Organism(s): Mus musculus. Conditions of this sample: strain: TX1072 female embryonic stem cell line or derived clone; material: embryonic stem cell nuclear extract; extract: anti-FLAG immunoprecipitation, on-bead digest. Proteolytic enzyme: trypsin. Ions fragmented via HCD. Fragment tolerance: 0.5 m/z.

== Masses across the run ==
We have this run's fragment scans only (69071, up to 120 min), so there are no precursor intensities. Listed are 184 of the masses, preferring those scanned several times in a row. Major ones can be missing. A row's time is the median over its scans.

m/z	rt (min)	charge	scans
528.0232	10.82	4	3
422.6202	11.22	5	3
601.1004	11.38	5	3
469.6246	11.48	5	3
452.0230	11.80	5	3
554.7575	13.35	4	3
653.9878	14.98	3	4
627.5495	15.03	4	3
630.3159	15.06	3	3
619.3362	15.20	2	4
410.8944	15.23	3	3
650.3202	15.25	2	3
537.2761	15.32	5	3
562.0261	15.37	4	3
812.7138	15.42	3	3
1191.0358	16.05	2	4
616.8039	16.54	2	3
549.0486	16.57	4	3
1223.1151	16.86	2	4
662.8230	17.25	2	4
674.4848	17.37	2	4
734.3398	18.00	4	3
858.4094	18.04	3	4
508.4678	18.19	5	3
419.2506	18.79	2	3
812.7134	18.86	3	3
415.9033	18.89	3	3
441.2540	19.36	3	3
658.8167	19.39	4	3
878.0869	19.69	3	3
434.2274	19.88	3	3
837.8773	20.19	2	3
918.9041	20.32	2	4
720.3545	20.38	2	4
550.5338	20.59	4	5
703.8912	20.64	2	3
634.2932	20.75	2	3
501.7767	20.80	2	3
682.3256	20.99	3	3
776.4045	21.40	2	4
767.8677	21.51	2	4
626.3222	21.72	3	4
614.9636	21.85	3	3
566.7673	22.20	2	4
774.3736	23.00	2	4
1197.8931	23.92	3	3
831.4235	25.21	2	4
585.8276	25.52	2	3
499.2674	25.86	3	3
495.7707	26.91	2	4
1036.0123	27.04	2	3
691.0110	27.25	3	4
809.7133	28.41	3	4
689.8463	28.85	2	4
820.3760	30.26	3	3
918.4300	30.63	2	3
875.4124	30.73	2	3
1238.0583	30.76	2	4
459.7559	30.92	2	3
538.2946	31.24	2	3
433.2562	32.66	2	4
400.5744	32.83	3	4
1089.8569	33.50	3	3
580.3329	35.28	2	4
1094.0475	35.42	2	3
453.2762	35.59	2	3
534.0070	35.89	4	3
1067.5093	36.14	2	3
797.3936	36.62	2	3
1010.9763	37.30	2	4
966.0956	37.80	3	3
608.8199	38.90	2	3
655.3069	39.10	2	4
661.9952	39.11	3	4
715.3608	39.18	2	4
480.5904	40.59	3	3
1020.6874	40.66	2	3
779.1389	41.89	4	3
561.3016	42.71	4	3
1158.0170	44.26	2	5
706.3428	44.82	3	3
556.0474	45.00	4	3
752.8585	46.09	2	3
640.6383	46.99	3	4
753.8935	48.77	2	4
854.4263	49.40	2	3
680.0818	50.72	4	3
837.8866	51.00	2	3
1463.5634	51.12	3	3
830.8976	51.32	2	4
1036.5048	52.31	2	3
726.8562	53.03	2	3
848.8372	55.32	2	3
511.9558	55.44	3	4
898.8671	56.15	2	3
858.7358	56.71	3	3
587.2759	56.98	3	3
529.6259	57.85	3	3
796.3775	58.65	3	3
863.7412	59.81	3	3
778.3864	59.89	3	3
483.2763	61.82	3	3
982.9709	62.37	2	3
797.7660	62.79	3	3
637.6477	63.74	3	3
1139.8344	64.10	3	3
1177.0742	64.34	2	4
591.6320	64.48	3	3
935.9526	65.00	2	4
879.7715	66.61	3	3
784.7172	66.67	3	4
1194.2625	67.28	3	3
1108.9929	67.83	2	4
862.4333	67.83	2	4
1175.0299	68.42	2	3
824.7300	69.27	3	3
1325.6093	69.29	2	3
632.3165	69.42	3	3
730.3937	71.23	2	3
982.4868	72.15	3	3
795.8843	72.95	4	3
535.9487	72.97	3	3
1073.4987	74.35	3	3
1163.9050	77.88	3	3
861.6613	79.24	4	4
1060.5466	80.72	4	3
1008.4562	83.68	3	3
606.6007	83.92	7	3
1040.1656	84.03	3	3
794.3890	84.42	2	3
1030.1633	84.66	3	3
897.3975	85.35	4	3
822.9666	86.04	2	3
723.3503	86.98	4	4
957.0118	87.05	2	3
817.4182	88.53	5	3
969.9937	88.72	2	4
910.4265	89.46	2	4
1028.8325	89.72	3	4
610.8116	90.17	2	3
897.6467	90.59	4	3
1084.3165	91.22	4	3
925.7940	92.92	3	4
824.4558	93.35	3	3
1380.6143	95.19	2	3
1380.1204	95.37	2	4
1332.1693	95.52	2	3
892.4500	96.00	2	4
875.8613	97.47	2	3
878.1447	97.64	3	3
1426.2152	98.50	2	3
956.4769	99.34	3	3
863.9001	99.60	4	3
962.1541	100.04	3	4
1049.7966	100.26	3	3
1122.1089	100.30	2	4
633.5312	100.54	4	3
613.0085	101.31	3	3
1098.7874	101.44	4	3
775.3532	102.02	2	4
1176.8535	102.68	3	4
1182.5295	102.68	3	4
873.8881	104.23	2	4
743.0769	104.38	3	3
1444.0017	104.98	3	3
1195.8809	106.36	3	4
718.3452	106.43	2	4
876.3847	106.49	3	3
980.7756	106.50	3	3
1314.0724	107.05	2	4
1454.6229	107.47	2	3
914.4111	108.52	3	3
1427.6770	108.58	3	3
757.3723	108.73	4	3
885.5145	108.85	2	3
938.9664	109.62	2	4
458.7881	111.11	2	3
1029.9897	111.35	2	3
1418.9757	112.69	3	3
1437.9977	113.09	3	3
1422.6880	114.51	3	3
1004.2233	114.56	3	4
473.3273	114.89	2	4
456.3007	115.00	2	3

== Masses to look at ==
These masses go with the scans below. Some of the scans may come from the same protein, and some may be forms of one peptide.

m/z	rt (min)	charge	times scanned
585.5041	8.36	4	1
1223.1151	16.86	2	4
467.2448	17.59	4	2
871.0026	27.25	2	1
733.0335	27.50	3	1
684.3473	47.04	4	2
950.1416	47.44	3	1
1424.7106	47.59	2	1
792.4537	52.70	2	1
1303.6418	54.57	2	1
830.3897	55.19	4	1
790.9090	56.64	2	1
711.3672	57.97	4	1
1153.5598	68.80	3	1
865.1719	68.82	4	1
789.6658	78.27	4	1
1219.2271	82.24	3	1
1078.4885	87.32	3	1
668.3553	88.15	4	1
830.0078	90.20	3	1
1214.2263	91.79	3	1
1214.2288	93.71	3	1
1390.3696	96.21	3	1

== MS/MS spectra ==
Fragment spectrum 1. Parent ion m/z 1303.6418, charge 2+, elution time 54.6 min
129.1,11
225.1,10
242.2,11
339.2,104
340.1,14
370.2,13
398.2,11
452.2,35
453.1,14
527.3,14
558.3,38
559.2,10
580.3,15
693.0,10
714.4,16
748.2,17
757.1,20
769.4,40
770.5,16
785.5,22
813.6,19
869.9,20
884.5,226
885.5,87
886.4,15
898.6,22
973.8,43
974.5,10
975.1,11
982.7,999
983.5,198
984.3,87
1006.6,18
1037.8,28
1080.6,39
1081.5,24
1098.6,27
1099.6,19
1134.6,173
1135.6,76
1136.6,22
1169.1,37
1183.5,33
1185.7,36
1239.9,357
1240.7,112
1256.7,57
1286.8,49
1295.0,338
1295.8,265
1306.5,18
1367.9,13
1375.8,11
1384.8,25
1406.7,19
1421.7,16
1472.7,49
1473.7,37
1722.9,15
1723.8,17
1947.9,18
Hits:
#1 LQRELEDATETADAMNREVSSLK [90%]
Peaks accounted for: 129.1 = y1-18; 225.1 = b2-17; 527.3 = b4; 769.4 = b6; 770.5 = b6 isotope; 884.5 = b7; 885.5 = b7 isotope; 984.3 = y18^2; 1134.6 = y10; 1135.6 = y10 isotope; 1185.7 = b10; 1286.8 = b11; 1295.0 = prec-18^2; 1472.7 = b13; 1473.7 = b13 isotope

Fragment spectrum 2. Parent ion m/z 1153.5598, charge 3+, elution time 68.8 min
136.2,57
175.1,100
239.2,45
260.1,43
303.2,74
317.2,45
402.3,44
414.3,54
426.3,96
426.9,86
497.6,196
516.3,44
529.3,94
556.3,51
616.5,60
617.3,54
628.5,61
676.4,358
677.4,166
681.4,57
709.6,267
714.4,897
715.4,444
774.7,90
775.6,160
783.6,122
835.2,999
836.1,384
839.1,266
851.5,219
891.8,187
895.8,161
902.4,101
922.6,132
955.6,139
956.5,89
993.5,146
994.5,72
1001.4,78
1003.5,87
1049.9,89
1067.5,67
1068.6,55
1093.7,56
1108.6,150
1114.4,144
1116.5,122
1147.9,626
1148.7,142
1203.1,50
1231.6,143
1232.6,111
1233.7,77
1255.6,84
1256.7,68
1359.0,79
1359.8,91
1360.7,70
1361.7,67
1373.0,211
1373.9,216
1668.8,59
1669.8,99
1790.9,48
Hits:
#1 VRAAMFPETLDEGMQIPSTQFDAAHPTNVQR picked at isotope +1 [60%]
#2 VRAAMFPETLDEGMQ[Deamidated]IPSTQFDAAHPTNVQR [20%]
#3 something unlisted [20%]
Peaks accounted for (first sequence): 175.1 = y1; 239.2 = b2-17; 303.2 = y2; 402.3 = y3; 426.3 = y7^2; 497.6 = y9^2; 516.3 = y4; 529.3 = b5; 616.5 = b11^2; 628.5 = y11^2; 676.4 = b6; 677.4 = b6 isotope; 709.6 = b13^2; 714.4 = y6; 715.4 = y6 isotope; 835.2 = y15^2; 839.1 = b15^2; 851.5 = y7; 891.8 = y16^2; 895.8 = b16^2 or y24^3; 902.4 = b8; 922.6 = y8; 955.6 = y17^2; 993.5 = y9; 994.5 = y9 isotope; 1003.5 = b9; 1049.9 = y19^2; 1108.6 = y10; 1114.4 = y20^2 or y30-18^3; 1116.5 = b10; 1231.6 = b11; 1232.6 = b11 isotope; 1255.6 = y11; 1256.7 = y11 isotope; 1360.7 = b12; 1361.7 = b12 isotope; 1373.0 = b25^2; 1668.8 = y15

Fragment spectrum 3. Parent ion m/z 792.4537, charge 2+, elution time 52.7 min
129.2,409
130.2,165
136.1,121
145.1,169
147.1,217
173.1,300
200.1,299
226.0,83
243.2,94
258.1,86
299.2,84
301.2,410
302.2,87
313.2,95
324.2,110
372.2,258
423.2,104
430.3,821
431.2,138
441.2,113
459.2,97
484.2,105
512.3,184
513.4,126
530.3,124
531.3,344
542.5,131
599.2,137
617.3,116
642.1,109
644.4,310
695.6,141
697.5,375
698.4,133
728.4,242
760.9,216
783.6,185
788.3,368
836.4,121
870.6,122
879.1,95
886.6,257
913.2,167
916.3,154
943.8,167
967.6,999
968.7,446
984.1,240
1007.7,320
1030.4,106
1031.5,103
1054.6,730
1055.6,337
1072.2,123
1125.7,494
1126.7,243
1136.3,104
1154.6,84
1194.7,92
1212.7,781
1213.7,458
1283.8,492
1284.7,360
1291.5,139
Hits:
#1 TAQASASPLILTPSVK [99%]
Peaks accounted for: 129.2 = y1-18; 145.1 = a2; 147.1 = y1; 173.1 = b2; 301.2 = b3; 372.2 = b4; 430.3 = y4; 441.2 = b5-18; 459.2 = b5; 484.2 = y9^2; 512.3 = b6-18; 530.3 = b6; 531.3 = y5; 599.2 = b7-18; 617.3 = b7; 644.4 = y6; 783.6 = prec-18^2; 870.6 = y8; 967.6 = y9; 968.7 = y9 isotope; 1054.6 = y10; 1055.6 = y10 isotope; 1125.7 = y11; 1126.7 = y11 isotope; 1154.6 = b12; 1212.7 = y12; 1213.7 = y12 isotope; 1283.8 = y13; 1284.7 = y13 isotope

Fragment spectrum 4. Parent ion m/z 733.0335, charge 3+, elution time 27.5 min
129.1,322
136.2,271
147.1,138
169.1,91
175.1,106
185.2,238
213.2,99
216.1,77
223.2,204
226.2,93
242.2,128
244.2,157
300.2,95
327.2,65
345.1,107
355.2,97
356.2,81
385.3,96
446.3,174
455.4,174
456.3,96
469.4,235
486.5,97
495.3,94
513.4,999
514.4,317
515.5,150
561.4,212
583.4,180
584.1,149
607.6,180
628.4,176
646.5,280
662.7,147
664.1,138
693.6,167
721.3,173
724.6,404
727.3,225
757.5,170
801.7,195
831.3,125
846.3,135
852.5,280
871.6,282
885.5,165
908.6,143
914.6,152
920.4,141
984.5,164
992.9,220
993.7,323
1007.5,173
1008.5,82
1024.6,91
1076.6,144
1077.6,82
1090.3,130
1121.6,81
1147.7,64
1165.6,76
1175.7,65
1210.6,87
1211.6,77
Hits: not identified

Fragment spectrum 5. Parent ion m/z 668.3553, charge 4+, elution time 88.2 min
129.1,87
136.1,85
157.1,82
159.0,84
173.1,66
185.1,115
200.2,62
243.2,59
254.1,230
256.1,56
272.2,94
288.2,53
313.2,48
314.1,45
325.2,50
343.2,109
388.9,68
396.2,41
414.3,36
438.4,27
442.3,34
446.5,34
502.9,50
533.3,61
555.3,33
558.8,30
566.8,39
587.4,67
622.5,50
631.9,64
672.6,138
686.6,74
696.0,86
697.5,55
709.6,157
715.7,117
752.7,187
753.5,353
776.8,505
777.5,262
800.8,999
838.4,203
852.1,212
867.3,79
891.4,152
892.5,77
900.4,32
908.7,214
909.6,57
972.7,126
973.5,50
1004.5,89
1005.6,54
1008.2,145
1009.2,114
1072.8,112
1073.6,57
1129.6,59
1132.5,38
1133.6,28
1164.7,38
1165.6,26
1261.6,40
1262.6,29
Hits:
#1 ASIAALEAKIAQLEEQLDNETKER [99%]
Peaks accounted for: 157.1 = y1-18; 159.0 = b2; 254.1 = b3-18; 272.2 = b3; 325.2 = b4-18; 343.2 = b4; 388.9 = y6^2; 396.2 = b5-18; 502.9 = y8^2; 533.3 = y4; 566.8 = y9^2; 672.6 = y17^3; 696.0 = y11^2; 715.7 = y18^3; 752.7 = y12^2; 753.5 = y19^3; 776.8 = y20^3; 800.8 = y21^3; 838.4 = y22^3 or b9-17; 852.1 = y14^2; 891.4 = y7; 892.5 = y7 isotope; 908.7 = y15^2; 972.7 = y16^2; 1004.5 = y8; 1005.6 = y8 isotope; 1008.2 = y17^2; 1072.8 = y18^2; 1132.5 = y9; 1133.6 = y9 isotope; 1164.7 = y20^2; 1261.6 = y10; 1262.6 = y10 isotope

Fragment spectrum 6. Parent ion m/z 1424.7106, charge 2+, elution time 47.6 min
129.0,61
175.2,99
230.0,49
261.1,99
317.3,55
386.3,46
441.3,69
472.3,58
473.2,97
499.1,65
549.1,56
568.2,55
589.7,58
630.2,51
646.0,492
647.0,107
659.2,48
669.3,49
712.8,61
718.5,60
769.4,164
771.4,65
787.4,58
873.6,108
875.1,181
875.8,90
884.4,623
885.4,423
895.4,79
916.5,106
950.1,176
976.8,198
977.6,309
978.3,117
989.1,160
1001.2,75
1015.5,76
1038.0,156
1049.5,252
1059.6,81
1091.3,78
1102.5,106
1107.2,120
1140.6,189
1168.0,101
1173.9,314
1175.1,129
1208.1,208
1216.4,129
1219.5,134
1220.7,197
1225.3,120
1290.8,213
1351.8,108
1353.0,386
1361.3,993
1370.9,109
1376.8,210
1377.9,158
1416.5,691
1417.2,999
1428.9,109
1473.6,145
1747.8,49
Relative to scan 1, the neutral mass is about 242.14 Da heavier. The peaks in common include that scan's b6 and b7. Shifted by that mass: that scan's y10 to 1376.8 (y12 here).
Hits:
#1 LQRELEDATETADAMNREVSSLKNK [90%]
Peaks accounted for: 129.0 = y1-18; 261.1 = y2; 659.2 = y6-17; 769.4 = b6; 884.4 = b7; 885.4 = b7 isotope; 1173.9 = b21^2; 1351.8 = b24^2; 1376.8 = y12; 1377.9 = y12 isotope

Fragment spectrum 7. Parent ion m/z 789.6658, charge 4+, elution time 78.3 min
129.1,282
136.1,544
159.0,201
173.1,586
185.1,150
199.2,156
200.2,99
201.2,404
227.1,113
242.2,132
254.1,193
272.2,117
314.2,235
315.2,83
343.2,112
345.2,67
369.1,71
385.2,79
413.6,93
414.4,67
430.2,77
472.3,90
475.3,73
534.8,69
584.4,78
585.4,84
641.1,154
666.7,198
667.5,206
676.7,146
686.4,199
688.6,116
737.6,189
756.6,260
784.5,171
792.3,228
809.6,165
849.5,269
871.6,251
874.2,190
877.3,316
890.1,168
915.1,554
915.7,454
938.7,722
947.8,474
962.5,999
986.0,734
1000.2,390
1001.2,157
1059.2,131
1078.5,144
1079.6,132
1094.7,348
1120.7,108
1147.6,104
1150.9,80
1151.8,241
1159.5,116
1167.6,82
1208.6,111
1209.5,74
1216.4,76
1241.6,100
Against scan 5, this peptide measures about 485.24 Da heavier. Shared peaks include that scan's b2, b3 and b4. Shifted by that mass, divided by the ion's charge: scan 5's y9^2 to 809.6 (y14^2 here), y14^2 to 1094.7 (y19^2 here), y18^3 to 877.3 (y23^3 here), y19^3 to 915.1 (y24^3 here), y21^3 to 962.5 (y26^3 here).
Hits:
#1 ASIAALEAKIAQLEEQLDNETKERQAASK [99%]
Peaks accounted for: 129.1 = y1-18; 159.0 = b2; 254.1 = b3-18; 272.2 = b3; 343.2 = b4; 584.4 = b12^2; 641.1 = b13^2; 809.6 = y14^2; 874.2 = y15^2; 877.3 = y23^3; 915.1 = y24^3; 938.7 = y16^2 or y25^3; 947.8 = b18^2; 962.5 = y26^3; 1000.2 = y27^3; 1059.2 = y18^2; 1094.7 = y19^2; 1147.6 = y10; 1167.6 = b12

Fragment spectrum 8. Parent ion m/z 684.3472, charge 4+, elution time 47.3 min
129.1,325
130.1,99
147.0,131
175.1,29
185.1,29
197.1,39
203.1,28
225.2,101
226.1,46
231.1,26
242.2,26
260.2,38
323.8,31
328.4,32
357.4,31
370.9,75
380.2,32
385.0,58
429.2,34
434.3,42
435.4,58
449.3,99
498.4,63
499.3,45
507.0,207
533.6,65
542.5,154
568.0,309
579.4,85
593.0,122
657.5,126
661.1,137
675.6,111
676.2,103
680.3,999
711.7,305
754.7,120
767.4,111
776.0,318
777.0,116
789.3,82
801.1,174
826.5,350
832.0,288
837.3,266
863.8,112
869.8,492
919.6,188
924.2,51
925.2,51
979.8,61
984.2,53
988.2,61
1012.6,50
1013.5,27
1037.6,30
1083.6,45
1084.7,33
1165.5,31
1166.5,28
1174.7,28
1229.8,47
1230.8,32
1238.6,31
Hits:
#1 KLQRELEDATETADAMNREVSSLK [99%]
Peaks accounted for: 129.1 = y1-18; 147.0 = y1; 225.2 = b2-17; 260.2 = y2; 328.4 = b5^2; 434.3 = y4; 449.3 = b7^2; 507.0 = b8^2; 542.5 = b9^2; 568.0 = y10^2; 593.0 = b10^2; 657.5 = b11^2; 661.1 = y12^2; 711.7 = y13^2; 776.0 = y14^2; 789.3 = y21^3; 801.1 = b14^2; 826.5 = y15^2; 832.0 = y22^3; 863.8 = b23^3 or y23-18^3; 869.8 = y23^3; 919.6 = y17^2; 984.2 = y18^2; 1012.6 = b8; 1013.5 = b8 isotope; 1083.6 = b9; 1084.7 = b9 isotope

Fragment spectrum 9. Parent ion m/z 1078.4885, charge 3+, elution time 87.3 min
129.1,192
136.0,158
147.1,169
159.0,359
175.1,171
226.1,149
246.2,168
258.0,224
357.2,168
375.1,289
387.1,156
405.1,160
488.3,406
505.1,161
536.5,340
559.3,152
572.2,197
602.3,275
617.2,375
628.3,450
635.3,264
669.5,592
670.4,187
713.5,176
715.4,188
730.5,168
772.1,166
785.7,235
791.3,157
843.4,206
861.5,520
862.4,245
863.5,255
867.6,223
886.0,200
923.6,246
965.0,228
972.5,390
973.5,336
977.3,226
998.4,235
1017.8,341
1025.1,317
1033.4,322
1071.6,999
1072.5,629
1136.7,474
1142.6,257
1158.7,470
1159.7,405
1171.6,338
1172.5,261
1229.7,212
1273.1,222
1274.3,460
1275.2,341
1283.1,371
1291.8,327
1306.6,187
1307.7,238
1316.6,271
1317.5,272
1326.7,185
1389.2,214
Hits:
#1 MSWTEPSNSSFQDM[Oxidation]SANGTSPIMQNLEVK picked at isotope +1 [85%]
#2 something unlisted [15%]
Peaks accounted for: 129.1 = y1-18; 147.1 = y1; 159.0 = immonium W; 246.2 = y2; 357.2 = y3-18; 375.1 = y3; 387.1 = b3-18; 405.1 = b3; 488.3 = y4; 536.5 = y9^2; 602.3 = y5; 617.2 = b5-18; 635.3 = b5; 730.5 = y6; 791.3 = a7; 843.4 = y7-18; 861.5 = y7; 862.4 = y7 isotope; 1071.6 = y9; 1072.5 = y9 isotope; 1158.7 = y10; 1159.7 = y10 isotope; 1316.6 = y12; 1317.5 = y12 isotope

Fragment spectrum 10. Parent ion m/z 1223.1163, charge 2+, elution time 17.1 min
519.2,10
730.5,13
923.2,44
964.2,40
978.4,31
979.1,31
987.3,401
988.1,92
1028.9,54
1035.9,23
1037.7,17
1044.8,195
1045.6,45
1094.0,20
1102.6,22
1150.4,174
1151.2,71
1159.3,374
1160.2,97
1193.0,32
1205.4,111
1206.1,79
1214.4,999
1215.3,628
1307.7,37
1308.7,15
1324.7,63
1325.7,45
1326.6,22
Hits:
#1 ELDDTRASREEILAQAKENEK [90%]
Peaks accounted for: 519.2 = y4; 730.5 = b6; 964.2 = b17^2; 987.3 = y17^2; 1044.8 = y18^2 or b9; 1150.4 = b20^2; 1214.4 = prec-18^2

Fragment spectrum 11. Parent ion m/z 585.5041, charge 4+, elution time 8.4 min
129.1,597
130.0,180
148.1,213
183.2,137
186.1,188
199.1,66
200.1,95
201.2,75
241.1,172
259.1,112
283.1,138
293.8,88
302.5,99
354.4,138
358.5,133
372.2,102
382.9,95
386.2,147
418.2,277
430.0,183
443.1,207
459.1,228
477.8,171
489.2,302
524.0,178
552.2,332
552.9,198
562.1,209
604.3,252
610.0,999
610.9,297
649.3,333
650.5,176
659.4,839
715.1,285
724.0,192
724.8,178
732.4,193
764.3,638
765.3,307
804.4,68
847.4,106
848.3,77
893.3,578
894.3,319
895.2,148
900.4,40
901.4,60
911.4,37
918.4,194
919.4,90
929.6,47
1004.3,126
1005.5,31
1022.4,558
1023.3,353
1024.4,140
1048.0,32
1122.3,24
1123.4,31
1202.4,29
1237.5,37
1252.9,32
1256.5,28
Hits:
#1 KGTGDCSDEEVDGKADGADAKAAE [99%]
Peaks accounted for: 148.1 = y1; 186.1 = b2; 259.1 = a3; 302.5 = y6^2; 382.9 = b8^2; 418.2 = y4; 459.1 = b5; 489.2 = y5; 524.0 = y11^2; 552.2 = y12^2; 562.1 = b6; 604.3 = y6; 610.0 = y13^2; 649.3 = b7; 650.5 = b7 isotope; 659.4 = y14^2; 724.0 = y15^2; 732.4 = y8; 764.3 = b8; 765.3 = b8 isotope; 804.4 = b16^2; 847.4 = y9; 893.3 = b9; 894.3 = b9 isotope; 900.4 = y10-18; 901.4 = y10-17; 918.4 = y10; 919.4 = y10 isotope; 1004.3 = b10-18; 1022.4 = b10; 1023.3 = b10 isotope

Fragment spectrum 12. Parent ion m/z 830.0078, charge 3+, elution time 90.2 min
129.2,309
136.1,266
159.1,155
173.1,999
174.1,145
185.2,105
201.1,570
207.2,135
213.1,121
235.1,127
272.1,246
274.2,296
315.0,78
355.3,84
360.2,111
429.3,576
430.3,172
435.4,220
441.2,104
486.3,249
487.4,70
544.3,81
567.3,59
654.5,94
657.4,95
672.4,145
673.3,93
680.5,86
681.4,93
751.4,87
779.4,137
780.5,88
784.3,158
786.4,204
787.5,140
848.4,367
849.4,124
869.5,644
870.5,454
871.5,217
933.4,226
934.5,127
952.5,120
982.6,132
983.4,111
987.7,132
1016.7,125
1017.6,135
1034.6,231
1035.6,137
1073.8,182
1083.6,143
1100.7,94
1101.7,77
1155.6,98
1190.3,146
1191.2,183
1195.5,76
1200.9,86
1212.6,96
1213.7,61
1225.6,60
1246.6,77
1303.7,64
Hits: not identified

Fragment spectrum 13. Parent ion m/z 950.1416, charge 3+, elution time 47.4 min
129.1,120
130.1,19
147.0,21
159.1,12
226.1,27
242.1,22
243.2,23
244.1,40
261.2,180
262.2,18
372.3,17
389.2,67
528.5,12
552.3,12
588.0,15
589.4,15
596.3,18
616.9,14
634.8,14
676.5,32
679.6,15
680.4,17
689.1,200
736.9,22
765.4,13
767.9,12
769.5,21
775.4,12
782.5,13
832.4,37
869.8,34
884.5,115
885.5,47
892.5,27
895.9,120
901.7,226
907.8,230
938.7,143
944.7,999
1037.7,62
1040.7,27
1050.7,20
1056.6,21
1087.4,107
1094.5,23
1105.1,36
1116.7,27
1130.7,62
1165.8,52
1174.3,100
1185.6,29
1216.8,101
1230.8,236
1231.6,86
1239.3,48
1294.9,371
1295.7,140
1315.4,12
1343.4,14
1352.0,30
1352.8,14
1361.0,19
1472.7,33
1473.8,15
The same neutral mass as scan 6, in a different charge state and at about the same time. Recurring here: that scan's b6, b7, b21^2, b24^2 and y2.
Hits:
#1 LQRELEDATETADAMNREVSSLKNK [99%]
Peaks accounted for: 129.1 = y1-18; 147.0 = y1; 242.1 = b2; 243.2 = y2-18; 244.1 = y2-17; 261.2 = y2; 389.2 = y3; 676.5 = y6; 689.1 = y12^2; 736.9 = b13^2; 769.5 = b6; 832.4 = y15^2; 869.8 = y23^3; 884.5 = b7; 885.5 = b7 isotope; 901.7 = b24^3; 938.7 = y17-18^2; 1037.7 = b18^2; 1040.7 = y19^2; 1056.6 = b9; 1087.4 = b19^2; 1105.1 = y20^2; 1130.7 = b20^2; 1174.3 = b21^2; 1185.6 = b10; 1230.8 = b22^2; 1294.9 = b23^2; 1352.0 = b24^2; 1472.7 = b13; 1473.8 = b13 isotope

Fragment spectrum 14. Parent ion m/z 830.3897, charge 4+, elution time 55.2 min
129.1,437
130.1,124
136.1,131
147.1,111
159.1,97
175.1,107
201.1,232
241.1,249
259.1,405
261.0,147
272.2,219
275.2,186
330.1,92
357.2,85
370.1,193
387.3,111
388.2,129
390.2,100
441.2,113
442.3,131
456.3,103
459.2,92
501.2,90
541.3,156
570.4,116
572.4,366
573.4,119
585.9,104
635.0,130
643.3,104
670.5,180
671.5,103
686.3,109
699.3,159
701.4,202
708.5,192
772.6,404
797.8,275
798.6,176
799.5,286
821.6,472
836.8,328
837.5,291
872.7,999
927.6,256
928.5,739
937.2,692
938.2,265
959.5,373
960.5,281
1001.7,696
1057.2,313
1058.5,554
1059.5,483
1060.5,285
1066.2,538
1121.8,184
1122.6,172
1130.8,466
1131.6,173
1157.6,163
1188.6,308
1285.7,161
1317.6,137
Hits:
#1 IKAEVEEEMEEEEAEEEQVVEEEPTVKK [99%]
Peaks accounted for: 129.1 = y1-18; 147.1 = y1; 275.2 = y2; 442.3 = b4; 541.3 = b5; 572.4 = y5; 573.4 = y5 isotope; 670.5 = b6; 671.5 = b6 isotope; 701.4 = y6; 772.6 = y13^2; 797.8 = y20^3; 799.5 = b7; 836.8 = y14^2; 872.7 = y15^2; 928.5 = b8; 937.2 = y16^2; 959.5 = y8; 960.5 = y8 isotope; 1001.7 = y17^2; 1057.2 = y18-18^2; 1058.5 = y9; 1066.2 = y18^2; 1130.8 = y19^2; 1157.6 = y10; 1188.6 = b10; 1285.7 = y11; 1317.6 = b11

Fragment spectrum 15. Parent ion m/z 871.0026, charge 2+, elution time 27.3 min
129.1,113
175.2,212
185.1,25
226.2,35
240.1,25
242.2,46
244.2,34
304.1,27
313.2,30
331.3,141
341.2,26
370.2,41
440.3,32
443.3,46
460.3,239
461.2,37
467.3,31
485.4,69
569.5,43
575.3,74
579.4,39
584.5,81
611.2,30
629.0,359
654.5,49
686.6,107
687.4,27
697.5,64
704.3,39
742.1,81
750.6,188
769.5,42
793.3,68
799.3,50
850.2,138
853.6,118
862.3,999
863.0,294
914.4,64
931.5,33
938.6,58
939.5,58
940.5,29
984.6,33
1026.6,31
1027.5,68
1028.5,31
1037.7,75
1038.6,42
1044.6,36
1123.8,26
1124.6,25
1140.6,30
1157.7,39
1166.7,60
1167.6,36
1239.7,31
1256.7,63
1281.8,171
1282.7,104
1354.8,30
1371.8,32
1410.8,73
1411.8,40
Hits:
#1 KLKDVLLQVEDERR [99%]
Peaks accounted for: 175.2 = y1; 242.2 = b2; 313.2 = y2-18; 331.3 = y2; 370.2 = b3; 443.3 = y3-17; 460.3 = y3; 461.2 = y3 isotope; 467.3 = b4-18; 485.4 = b4; 575.3 = y4; 579.4 = y9^2; 584.5 = b5; 629.0 = y10^2; 686.6 = y11^2; 697.5 = b6; 704.3 = y5; 750.6 = y12^2; 862.3 = prec-18^2; 914.4 = y7-17; 931.5 = y7; 938.6 = b8; 1026.6 = y8-18; 1027.5 = y8-17; 1028.5 = y8-17 isotope; 1037.7 = b9; 1038.6 = b9 isotope; 1044.6 = y8; 1140.6 = y9-17; 1157.7 = y9; 1166.7 = b10; 1167.6 = b10 isotope; 1239.7 = y10-17; 1256.7 = y10; 1281.8 = b11; 1282.7 = b11 isotope; 1371.8 = y11; 1410.8 = b12; 1411.8 = b12 isotope

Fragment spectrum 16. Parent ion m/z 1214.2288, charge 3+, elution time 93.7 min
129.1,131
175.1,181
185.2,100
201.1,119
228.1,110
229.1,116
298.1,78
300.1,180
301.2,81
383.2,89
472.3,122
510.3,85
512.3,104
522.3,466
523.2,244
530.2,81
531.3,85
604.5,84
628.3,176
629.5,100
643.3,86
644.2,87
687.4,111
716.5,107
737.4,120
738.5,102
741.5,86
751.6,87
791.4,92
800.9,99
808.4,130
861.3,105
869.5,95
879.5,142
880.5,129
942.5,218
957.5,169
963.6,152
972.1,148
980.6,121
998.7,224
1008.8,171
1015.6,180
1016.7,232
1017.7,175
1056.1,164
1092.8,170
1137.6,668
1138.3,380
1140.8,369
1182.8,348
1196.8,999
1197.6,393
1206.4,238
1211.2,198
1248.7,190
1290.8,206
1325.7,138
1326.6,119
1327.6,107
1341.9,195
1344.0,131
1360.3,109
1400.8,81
Hits:
#1 TEPMAWNETADLGLDIGAQGEALGYRQDDPSYR picked at isotope +1 [40%]
#2 something unlisted [60%]
Peaks accounted for: 175.1 = y1; 300.1 = a3; 512.3 = b5-18; 522.3 = y4; 530.2 = b5; 716.5 = b6; 879.5 = b16^2; 998.7 = y18^2 or b19-18^2; 1056.1 = y19^2; 1137.6 = y31^3; 1140.8 = y21^2; 1290.8 = y24^2

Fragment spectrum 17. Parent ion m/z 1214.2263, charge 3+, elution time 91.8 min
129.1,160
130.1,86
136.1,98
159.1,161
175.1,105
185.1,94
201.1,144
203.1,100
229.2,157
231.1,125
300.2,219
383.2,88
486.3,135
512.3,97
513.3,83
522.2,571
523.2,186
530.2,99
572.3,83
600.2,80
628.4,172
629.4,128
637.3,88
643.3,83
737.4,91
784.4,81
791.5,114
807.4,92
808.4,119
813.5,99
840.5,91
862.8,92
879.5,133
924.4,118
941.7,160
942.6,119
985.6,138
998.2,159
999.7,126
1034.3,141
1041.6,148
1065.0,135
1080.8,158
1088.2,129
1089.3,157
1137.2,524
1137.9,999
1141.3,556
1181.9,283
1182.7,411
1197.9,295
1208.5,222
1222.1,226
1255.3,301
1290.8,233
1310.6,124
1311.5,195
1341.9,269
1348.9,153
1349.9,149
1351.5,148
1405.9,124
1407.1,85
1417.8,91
Hits:
#1 TEPMAWNETADLGLDIGAQGEALGYRQDDPSYR picked at isotope +1 [70%]
#2 TEPMAWN[Deamidated]ETADLGLDIGAQGEALGYRQDDPSYR [10%]
#3 something unlisted [20%]
Peaks accounted for (first sequence): 136.1 = immonium Y; 159.1 = immonium W; 175.1 = y1; 203.1 = a2; 231.1 = b2; 300.2 = a3; 512.3 = b5-18; 522.2 = y4; 523.2 = y4 isotope; 530.2 = b5; 600.2 = y9^2; 637.3 = y5; 879.5 = b16^2; 1137.2 = y31^3; 1141.3 = y21^2; 1197.9 = y22^2; 1255.3 = y23^2; 1290.8 = y24^2; 1405.9 = y26^2

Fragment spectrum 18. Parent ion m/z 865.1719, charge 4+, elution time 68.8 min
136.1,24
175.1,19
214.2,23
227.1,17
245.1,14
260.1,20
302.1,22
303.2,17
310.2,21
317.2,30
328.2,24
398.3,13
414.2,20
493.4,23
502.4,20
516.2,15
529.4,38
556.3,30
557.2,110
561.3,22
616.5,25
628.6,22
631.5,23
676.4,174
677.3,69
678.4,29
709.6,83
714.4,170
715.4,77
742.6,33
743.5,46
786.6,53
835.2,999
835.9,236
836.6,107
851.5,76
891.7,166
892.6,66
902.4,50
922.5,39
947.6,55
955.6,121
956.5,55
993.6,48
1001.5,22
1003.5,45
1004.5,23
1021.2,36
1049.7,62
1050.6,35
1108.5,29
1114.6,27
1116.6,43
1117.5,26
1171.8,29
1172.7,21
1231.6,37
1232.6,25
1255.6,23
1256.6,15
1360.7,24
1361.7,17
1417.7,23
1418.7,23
Hits:
#1 VRAAMFPETLDEGMQIPSTQFDAAHPTNVQR [99%]
Peaks accounted for: 175.1 = y1; 310.2 = b3-17; 398.3 = b4; 516.2 = y4; 529.4 = b5; 557.2 = y15^3; 616.5 = b11^2; 676.4 = b6; 677.3 = b6 isotope; 709.6 = b13^2; 714.4 = y6; 715.4 = y6 isotope; 786.6 = y14^2; 835.2 = y15^2; 851.5 = y7; 891.7 = y16^2; 902.4 = b8; 922.5 = y8; 955.6 = y17^2; 993.6 = y9; 1003.5 = b9; 1004.5 = b9 isotope; 1049.7 = y19^2; 1108.5 = y10; 1116.6 = b10; 1117.5 = b10 isotope; 1171.8 = y21^2; 1231.6 = b11; 1232.6 = b11 isotope; 1255.6 = y11; 1256.6 = y11 isotope; 1360.7 = b12; 1361.7 = b12 isotope; 1417.7 = b13; 1418.7 = b13 isotope

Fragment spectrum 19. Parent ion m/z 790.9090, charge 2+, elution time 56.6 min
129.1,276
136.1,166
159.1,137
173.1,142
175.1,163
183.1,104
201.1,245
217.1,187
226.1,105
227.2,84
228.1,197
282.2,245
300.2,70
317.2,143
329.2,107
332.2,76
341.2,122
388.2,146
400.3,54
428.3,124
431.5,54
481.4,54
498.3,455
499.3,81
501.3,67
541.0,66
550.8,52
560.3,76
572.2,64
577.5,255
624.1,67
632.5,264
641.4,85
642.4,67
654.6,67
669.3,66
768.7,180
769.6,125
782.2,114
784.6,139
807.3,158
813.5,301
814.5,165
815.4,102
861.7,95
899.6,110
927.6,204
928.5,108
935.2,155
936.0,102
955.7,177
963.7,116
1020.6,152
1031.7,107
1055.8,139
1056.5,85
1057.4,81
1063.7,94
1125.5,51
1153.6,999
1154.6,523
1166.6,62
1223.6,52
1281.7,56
Hits:
#1 VTVQPENPCDPLLR [99%]
Peaks accounted for: 173.1 = a2; 175.1 = y1; 183.1 = b2-18; 201.1 = b2; 282.2 = b3-18; 300.2 = b3; 400.3 = a4; 428.3 = b4; 481.4 = y4-17; 498.3 = y4; 499.3 = y4 isotope; 577.5 = y10^2; 632.5 = y11-18^2; 641.4 = y11^2; 782.2 = prec-18^2; 813.5 = y7; 814.5 = y7 isotope; 927.6 = y8; 928.5 = y8 isotope; 1056.5 = y9; 1153.6 = y10; 1154.6 = y10 isotope; 1281.7 = y11

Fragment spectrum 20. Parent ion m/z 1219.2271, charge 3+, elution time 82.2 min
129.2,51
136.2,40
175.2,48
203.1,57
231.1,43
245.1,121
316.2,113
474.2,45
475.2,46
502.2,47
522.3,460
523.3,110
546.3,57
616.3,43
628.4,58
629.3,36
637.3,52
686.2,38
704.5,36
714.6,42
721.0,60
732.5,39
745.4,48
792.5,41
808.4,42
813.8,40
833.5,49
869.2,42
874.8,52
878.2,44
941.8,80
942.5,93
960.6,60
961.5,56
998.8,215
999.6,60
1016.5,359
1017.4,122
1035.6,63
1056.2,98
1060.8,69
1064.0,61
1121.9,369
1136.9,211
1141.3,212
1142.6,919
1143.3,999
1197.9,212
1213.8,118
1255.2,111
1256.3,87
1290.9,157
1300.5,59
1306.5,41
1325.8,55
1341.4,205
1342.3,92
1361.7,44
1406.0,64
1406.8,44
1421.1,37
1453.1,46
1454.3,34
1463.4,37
Hits:
#1 TEPM[Oxidation]AWNETADLGLDIGAQGEALGYRQDDPSYR [99%]
Peaks accounted for: 136.2 = immonium Y; 175.2 = y1; 203.1 = a2; 231.1 = b2; 475.2 = b4; 522.3 = y4; 523.3 = y4 isotope; 546.3 = b5; 637.3 = y5; 721.0 = y12^2; 732.5 = b6; 941.8 = y17^2; 998.8 = y18^2; 1056.2 = y19^2; 1136.9 = y31-18^3 or y31-17^3; 1141.3 = y21^2; 1142.6 = y31^3; 1197.9 = y22^2; 1255.2 = y23^2; 1290.9 = y24^2; 1341.4 = y25^2

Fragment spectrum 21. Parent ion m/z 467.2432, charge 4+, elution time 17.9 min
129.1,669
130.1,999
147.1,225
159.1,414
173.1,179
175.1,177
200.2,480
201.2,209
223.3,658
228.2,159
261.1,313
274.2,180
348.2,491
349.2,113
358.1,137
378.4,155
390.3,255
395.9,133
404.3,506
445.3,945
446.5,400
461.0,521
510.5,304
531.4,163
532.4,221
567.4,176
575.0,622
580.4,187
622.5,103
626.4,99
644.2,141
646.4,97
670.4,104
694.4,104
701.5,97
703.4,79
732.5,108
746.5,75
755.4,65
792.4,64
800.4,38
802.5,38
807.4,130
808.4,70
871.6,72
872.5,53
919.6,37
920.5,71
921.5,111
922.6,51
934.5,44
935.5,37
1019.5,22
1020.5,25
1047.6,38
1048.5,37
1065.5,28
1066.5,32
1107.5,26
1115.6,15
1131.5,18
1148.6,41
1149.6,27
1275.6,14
Hits:
#1 NIKENAHIVEWSPSGGK [99%]
Peaks accounted for: 129.1 = y1-18; 130.1 = y1-17; 147.1 = y1; 159.1 = immonium W; 200.2 = a2; 223.3 = y5^2; 228.2 = b2; 261.1 = y3; 348.2 = y4; 404.3 = b7^2; 445.3 = y5; 461.0 = b8^2; 510.5 = b9^2; 532.4 = y6; 575.0 = b10^2; 670.4 = b6; 807.4 = b7; 808.4 = b7 isotope; 920.5 = b8; 1019.5 = b9; 1148.6 = b10; 1149.6 = b10 isotope

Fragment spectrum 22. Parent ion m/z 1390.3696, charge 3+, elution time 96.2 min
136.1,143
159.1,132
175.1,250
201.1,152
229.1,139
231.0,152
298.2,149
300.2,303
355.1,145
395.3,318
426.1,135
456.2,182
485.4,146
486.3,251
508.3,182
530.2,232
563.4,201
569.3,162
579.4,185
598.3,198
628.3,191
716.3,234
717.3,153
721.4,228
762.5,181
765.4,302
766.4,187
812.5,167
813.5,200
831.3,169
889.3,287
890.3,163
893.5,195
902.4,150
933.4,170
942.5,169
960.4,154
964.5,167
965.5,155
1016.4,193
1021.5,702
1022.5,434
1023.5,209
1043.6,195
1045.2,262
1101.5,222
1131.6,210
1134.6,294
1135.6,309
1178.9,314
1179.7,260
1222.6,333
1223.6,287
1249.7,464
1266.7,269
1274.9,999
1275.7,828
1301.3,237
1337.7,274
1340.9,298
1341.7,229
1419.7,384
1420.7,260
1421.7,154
Hits:
#1 RLSVELTSSLFRTEPMAWNETADLGLDIGAQGEALGYR picked at isotope +2 [85%]
#2 something unlisted [15%]
Peaks accounted for: 136.1 = immonium Y; 159.1 = immonium W; 175.1 = y1; 229.1 = b4^2; 395.3 = y3; 456.2 = b4; 508.3 = y4; 579.4 = y5; 765.4 = y7; 766.4 = y7 isotope; 893.5 = y8; 964.5 = y9; 1021.5 = y10; 1022.5 = y10 isotope; 1101.5 = b19-17^2 or b19-18^2; 1134.6 = y11; 1249.7 = y12; 1274.9 = y24^2; 1337.7 = y37^3; 1419.7 = y14; 1420.7 = y14 isotope

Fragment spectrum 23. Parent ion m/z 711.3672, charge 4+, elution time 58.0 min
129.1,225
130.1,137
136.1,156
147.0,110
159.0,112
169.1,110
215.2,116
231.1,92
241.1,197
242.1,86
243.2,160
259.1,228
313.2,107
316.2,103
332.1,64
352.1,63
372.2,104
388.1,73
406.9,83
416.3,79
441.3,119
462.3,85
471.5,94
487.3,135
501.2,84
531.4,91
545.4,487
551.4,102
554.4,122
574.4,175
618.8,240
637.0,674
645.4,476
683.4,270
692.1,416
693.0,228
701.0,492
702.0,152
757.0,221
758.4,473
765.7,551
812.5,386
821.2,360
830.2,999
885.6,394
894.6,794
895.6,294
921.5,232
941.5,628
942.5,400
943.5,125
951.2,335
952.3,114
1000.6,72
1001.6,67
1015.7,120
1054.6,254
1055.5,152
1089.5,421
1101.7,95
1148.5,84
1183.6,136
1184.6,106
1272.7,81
Hits:
#1 IAQLEEELEEEQGNTELINDR[Deamidated]LKK [20%]
#2 IAQLEEELEEEQ[Deamidated]GNTELINDRLKK [10%]
#3 something unlisted [70%]
Peaks accounted for (first sequence): 129.1 = y1-18; 147.0 = y1; 313.2 = b3; 545.4 = y4; 765.7 = y13^2; 830.2 = y14^2; 894.6 = y15^2; 1000.6 = y8; 1015.7 = y17^2

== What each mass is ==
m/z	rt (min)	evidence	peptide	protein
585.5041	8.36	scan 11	KGTGDCSDEEVDGKADGADAKAAE	Myh9
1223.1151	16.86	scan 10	ELDDTRASREEILAQAKENEK	Myh9
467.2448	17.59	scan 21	NIKENAHIVEWSPSGGK	Pak1ip1
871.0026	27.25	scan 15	KLKDVLLQVEDERR	Myh9
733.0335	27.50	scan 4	unlabelled	-
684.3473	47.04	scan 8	KLQRELEDATETADAMNREVSSLK	Myh9
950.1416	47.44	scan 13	LQRELEDATETADAMNREVSSLKNK	Myh9
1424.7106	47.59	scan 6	LQRELEDATETADAMNREVSSLKNK	Myh9
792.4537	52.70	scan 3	TAQASASPLILTPSVK	Arhgap11a
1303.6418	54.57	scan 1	LQRELEDATETADAMNREVSSLK	Myh9
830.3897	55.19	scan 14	IKAEVEEEMEEEEAEEEQVVEEEPTVKK	Nop58
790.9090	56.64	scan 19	VTVQPENPCDPLLR	a variant or close relative of Gdf3
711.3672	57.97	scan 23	IAQLEEELEEEQGNTELINDR[Deamidated]LKK (only a guess)	Myh9, if the peptide is right
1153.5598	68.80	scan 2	VRAAMFPETLDEGMQIPSTQFDAAHPTNVQR picked at isotope +1 (uncertain)	Ctnnb1, if the peptide is right
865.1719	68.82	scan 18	VRAAMFPETLDEGMQIPSTQFDAAHPTNVQR	Ctnnb1
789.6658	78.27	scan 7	ASIAALEAKIAQLEEQLDNETKERQAASK	Myh9
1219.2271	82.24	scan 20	TEPM[Oxidation]AWNETADLGLDIGAQGEALGYRQDDPSYR	Ctnnb1
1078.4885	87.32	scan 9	MSWTEPSNSSFQDM[Oxidation]SANGTSPIMQNLEVK picked at isotope +1	Arhgap11a
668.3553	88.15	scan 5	ASIAALEAKIAQLEEQLDNETKER	Myh9
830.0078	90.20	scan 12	unlabelled	-
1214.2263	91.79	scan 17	TEPMAWNETADLGLDIGAQGEALGYRQDDPSYR picked at isotope +1 (uncertain)	Ctnnb1, if the peptide is right
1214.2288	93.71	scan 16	TEPMAWNETADLGLDIGAQGEALGYRQDDPSYR picked at isotope +1 (only a guess)	Ctnnb1, if the peptide is right
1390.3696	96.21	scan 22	RLSVELTSSLFRTEPMAWNETADLGLDIGAQGEALGYR picked at isotope +2	Ctnnb1

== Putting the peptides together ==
- Scans 1, 5, 6, 7, 8, 10, 11, 13 and 15: 8 peptides of Myosin-9 (Myh9, Q8VDD5). These scans cover residues 1653-1673, 1807-1835, 1843-1856, 1895-1920 and 1937-1960 of its 1960 residues. Scan 23 may belong here too.
- Scans 3 and 9: 2 peptides of Rho GTPase-activating protein 11A (Arhgap11a, Q80Y19). These scans cover residues 311-326 and 516-544 of its 987 residues.
- Scans 18, 20 and 22: 3 peptides of Catenin beta-1 (Ctnnb1, Q02248). These scans cover residues 94-124 and 673-717 of its 781 residues. Scans 2, 16 and 17 may belong here too.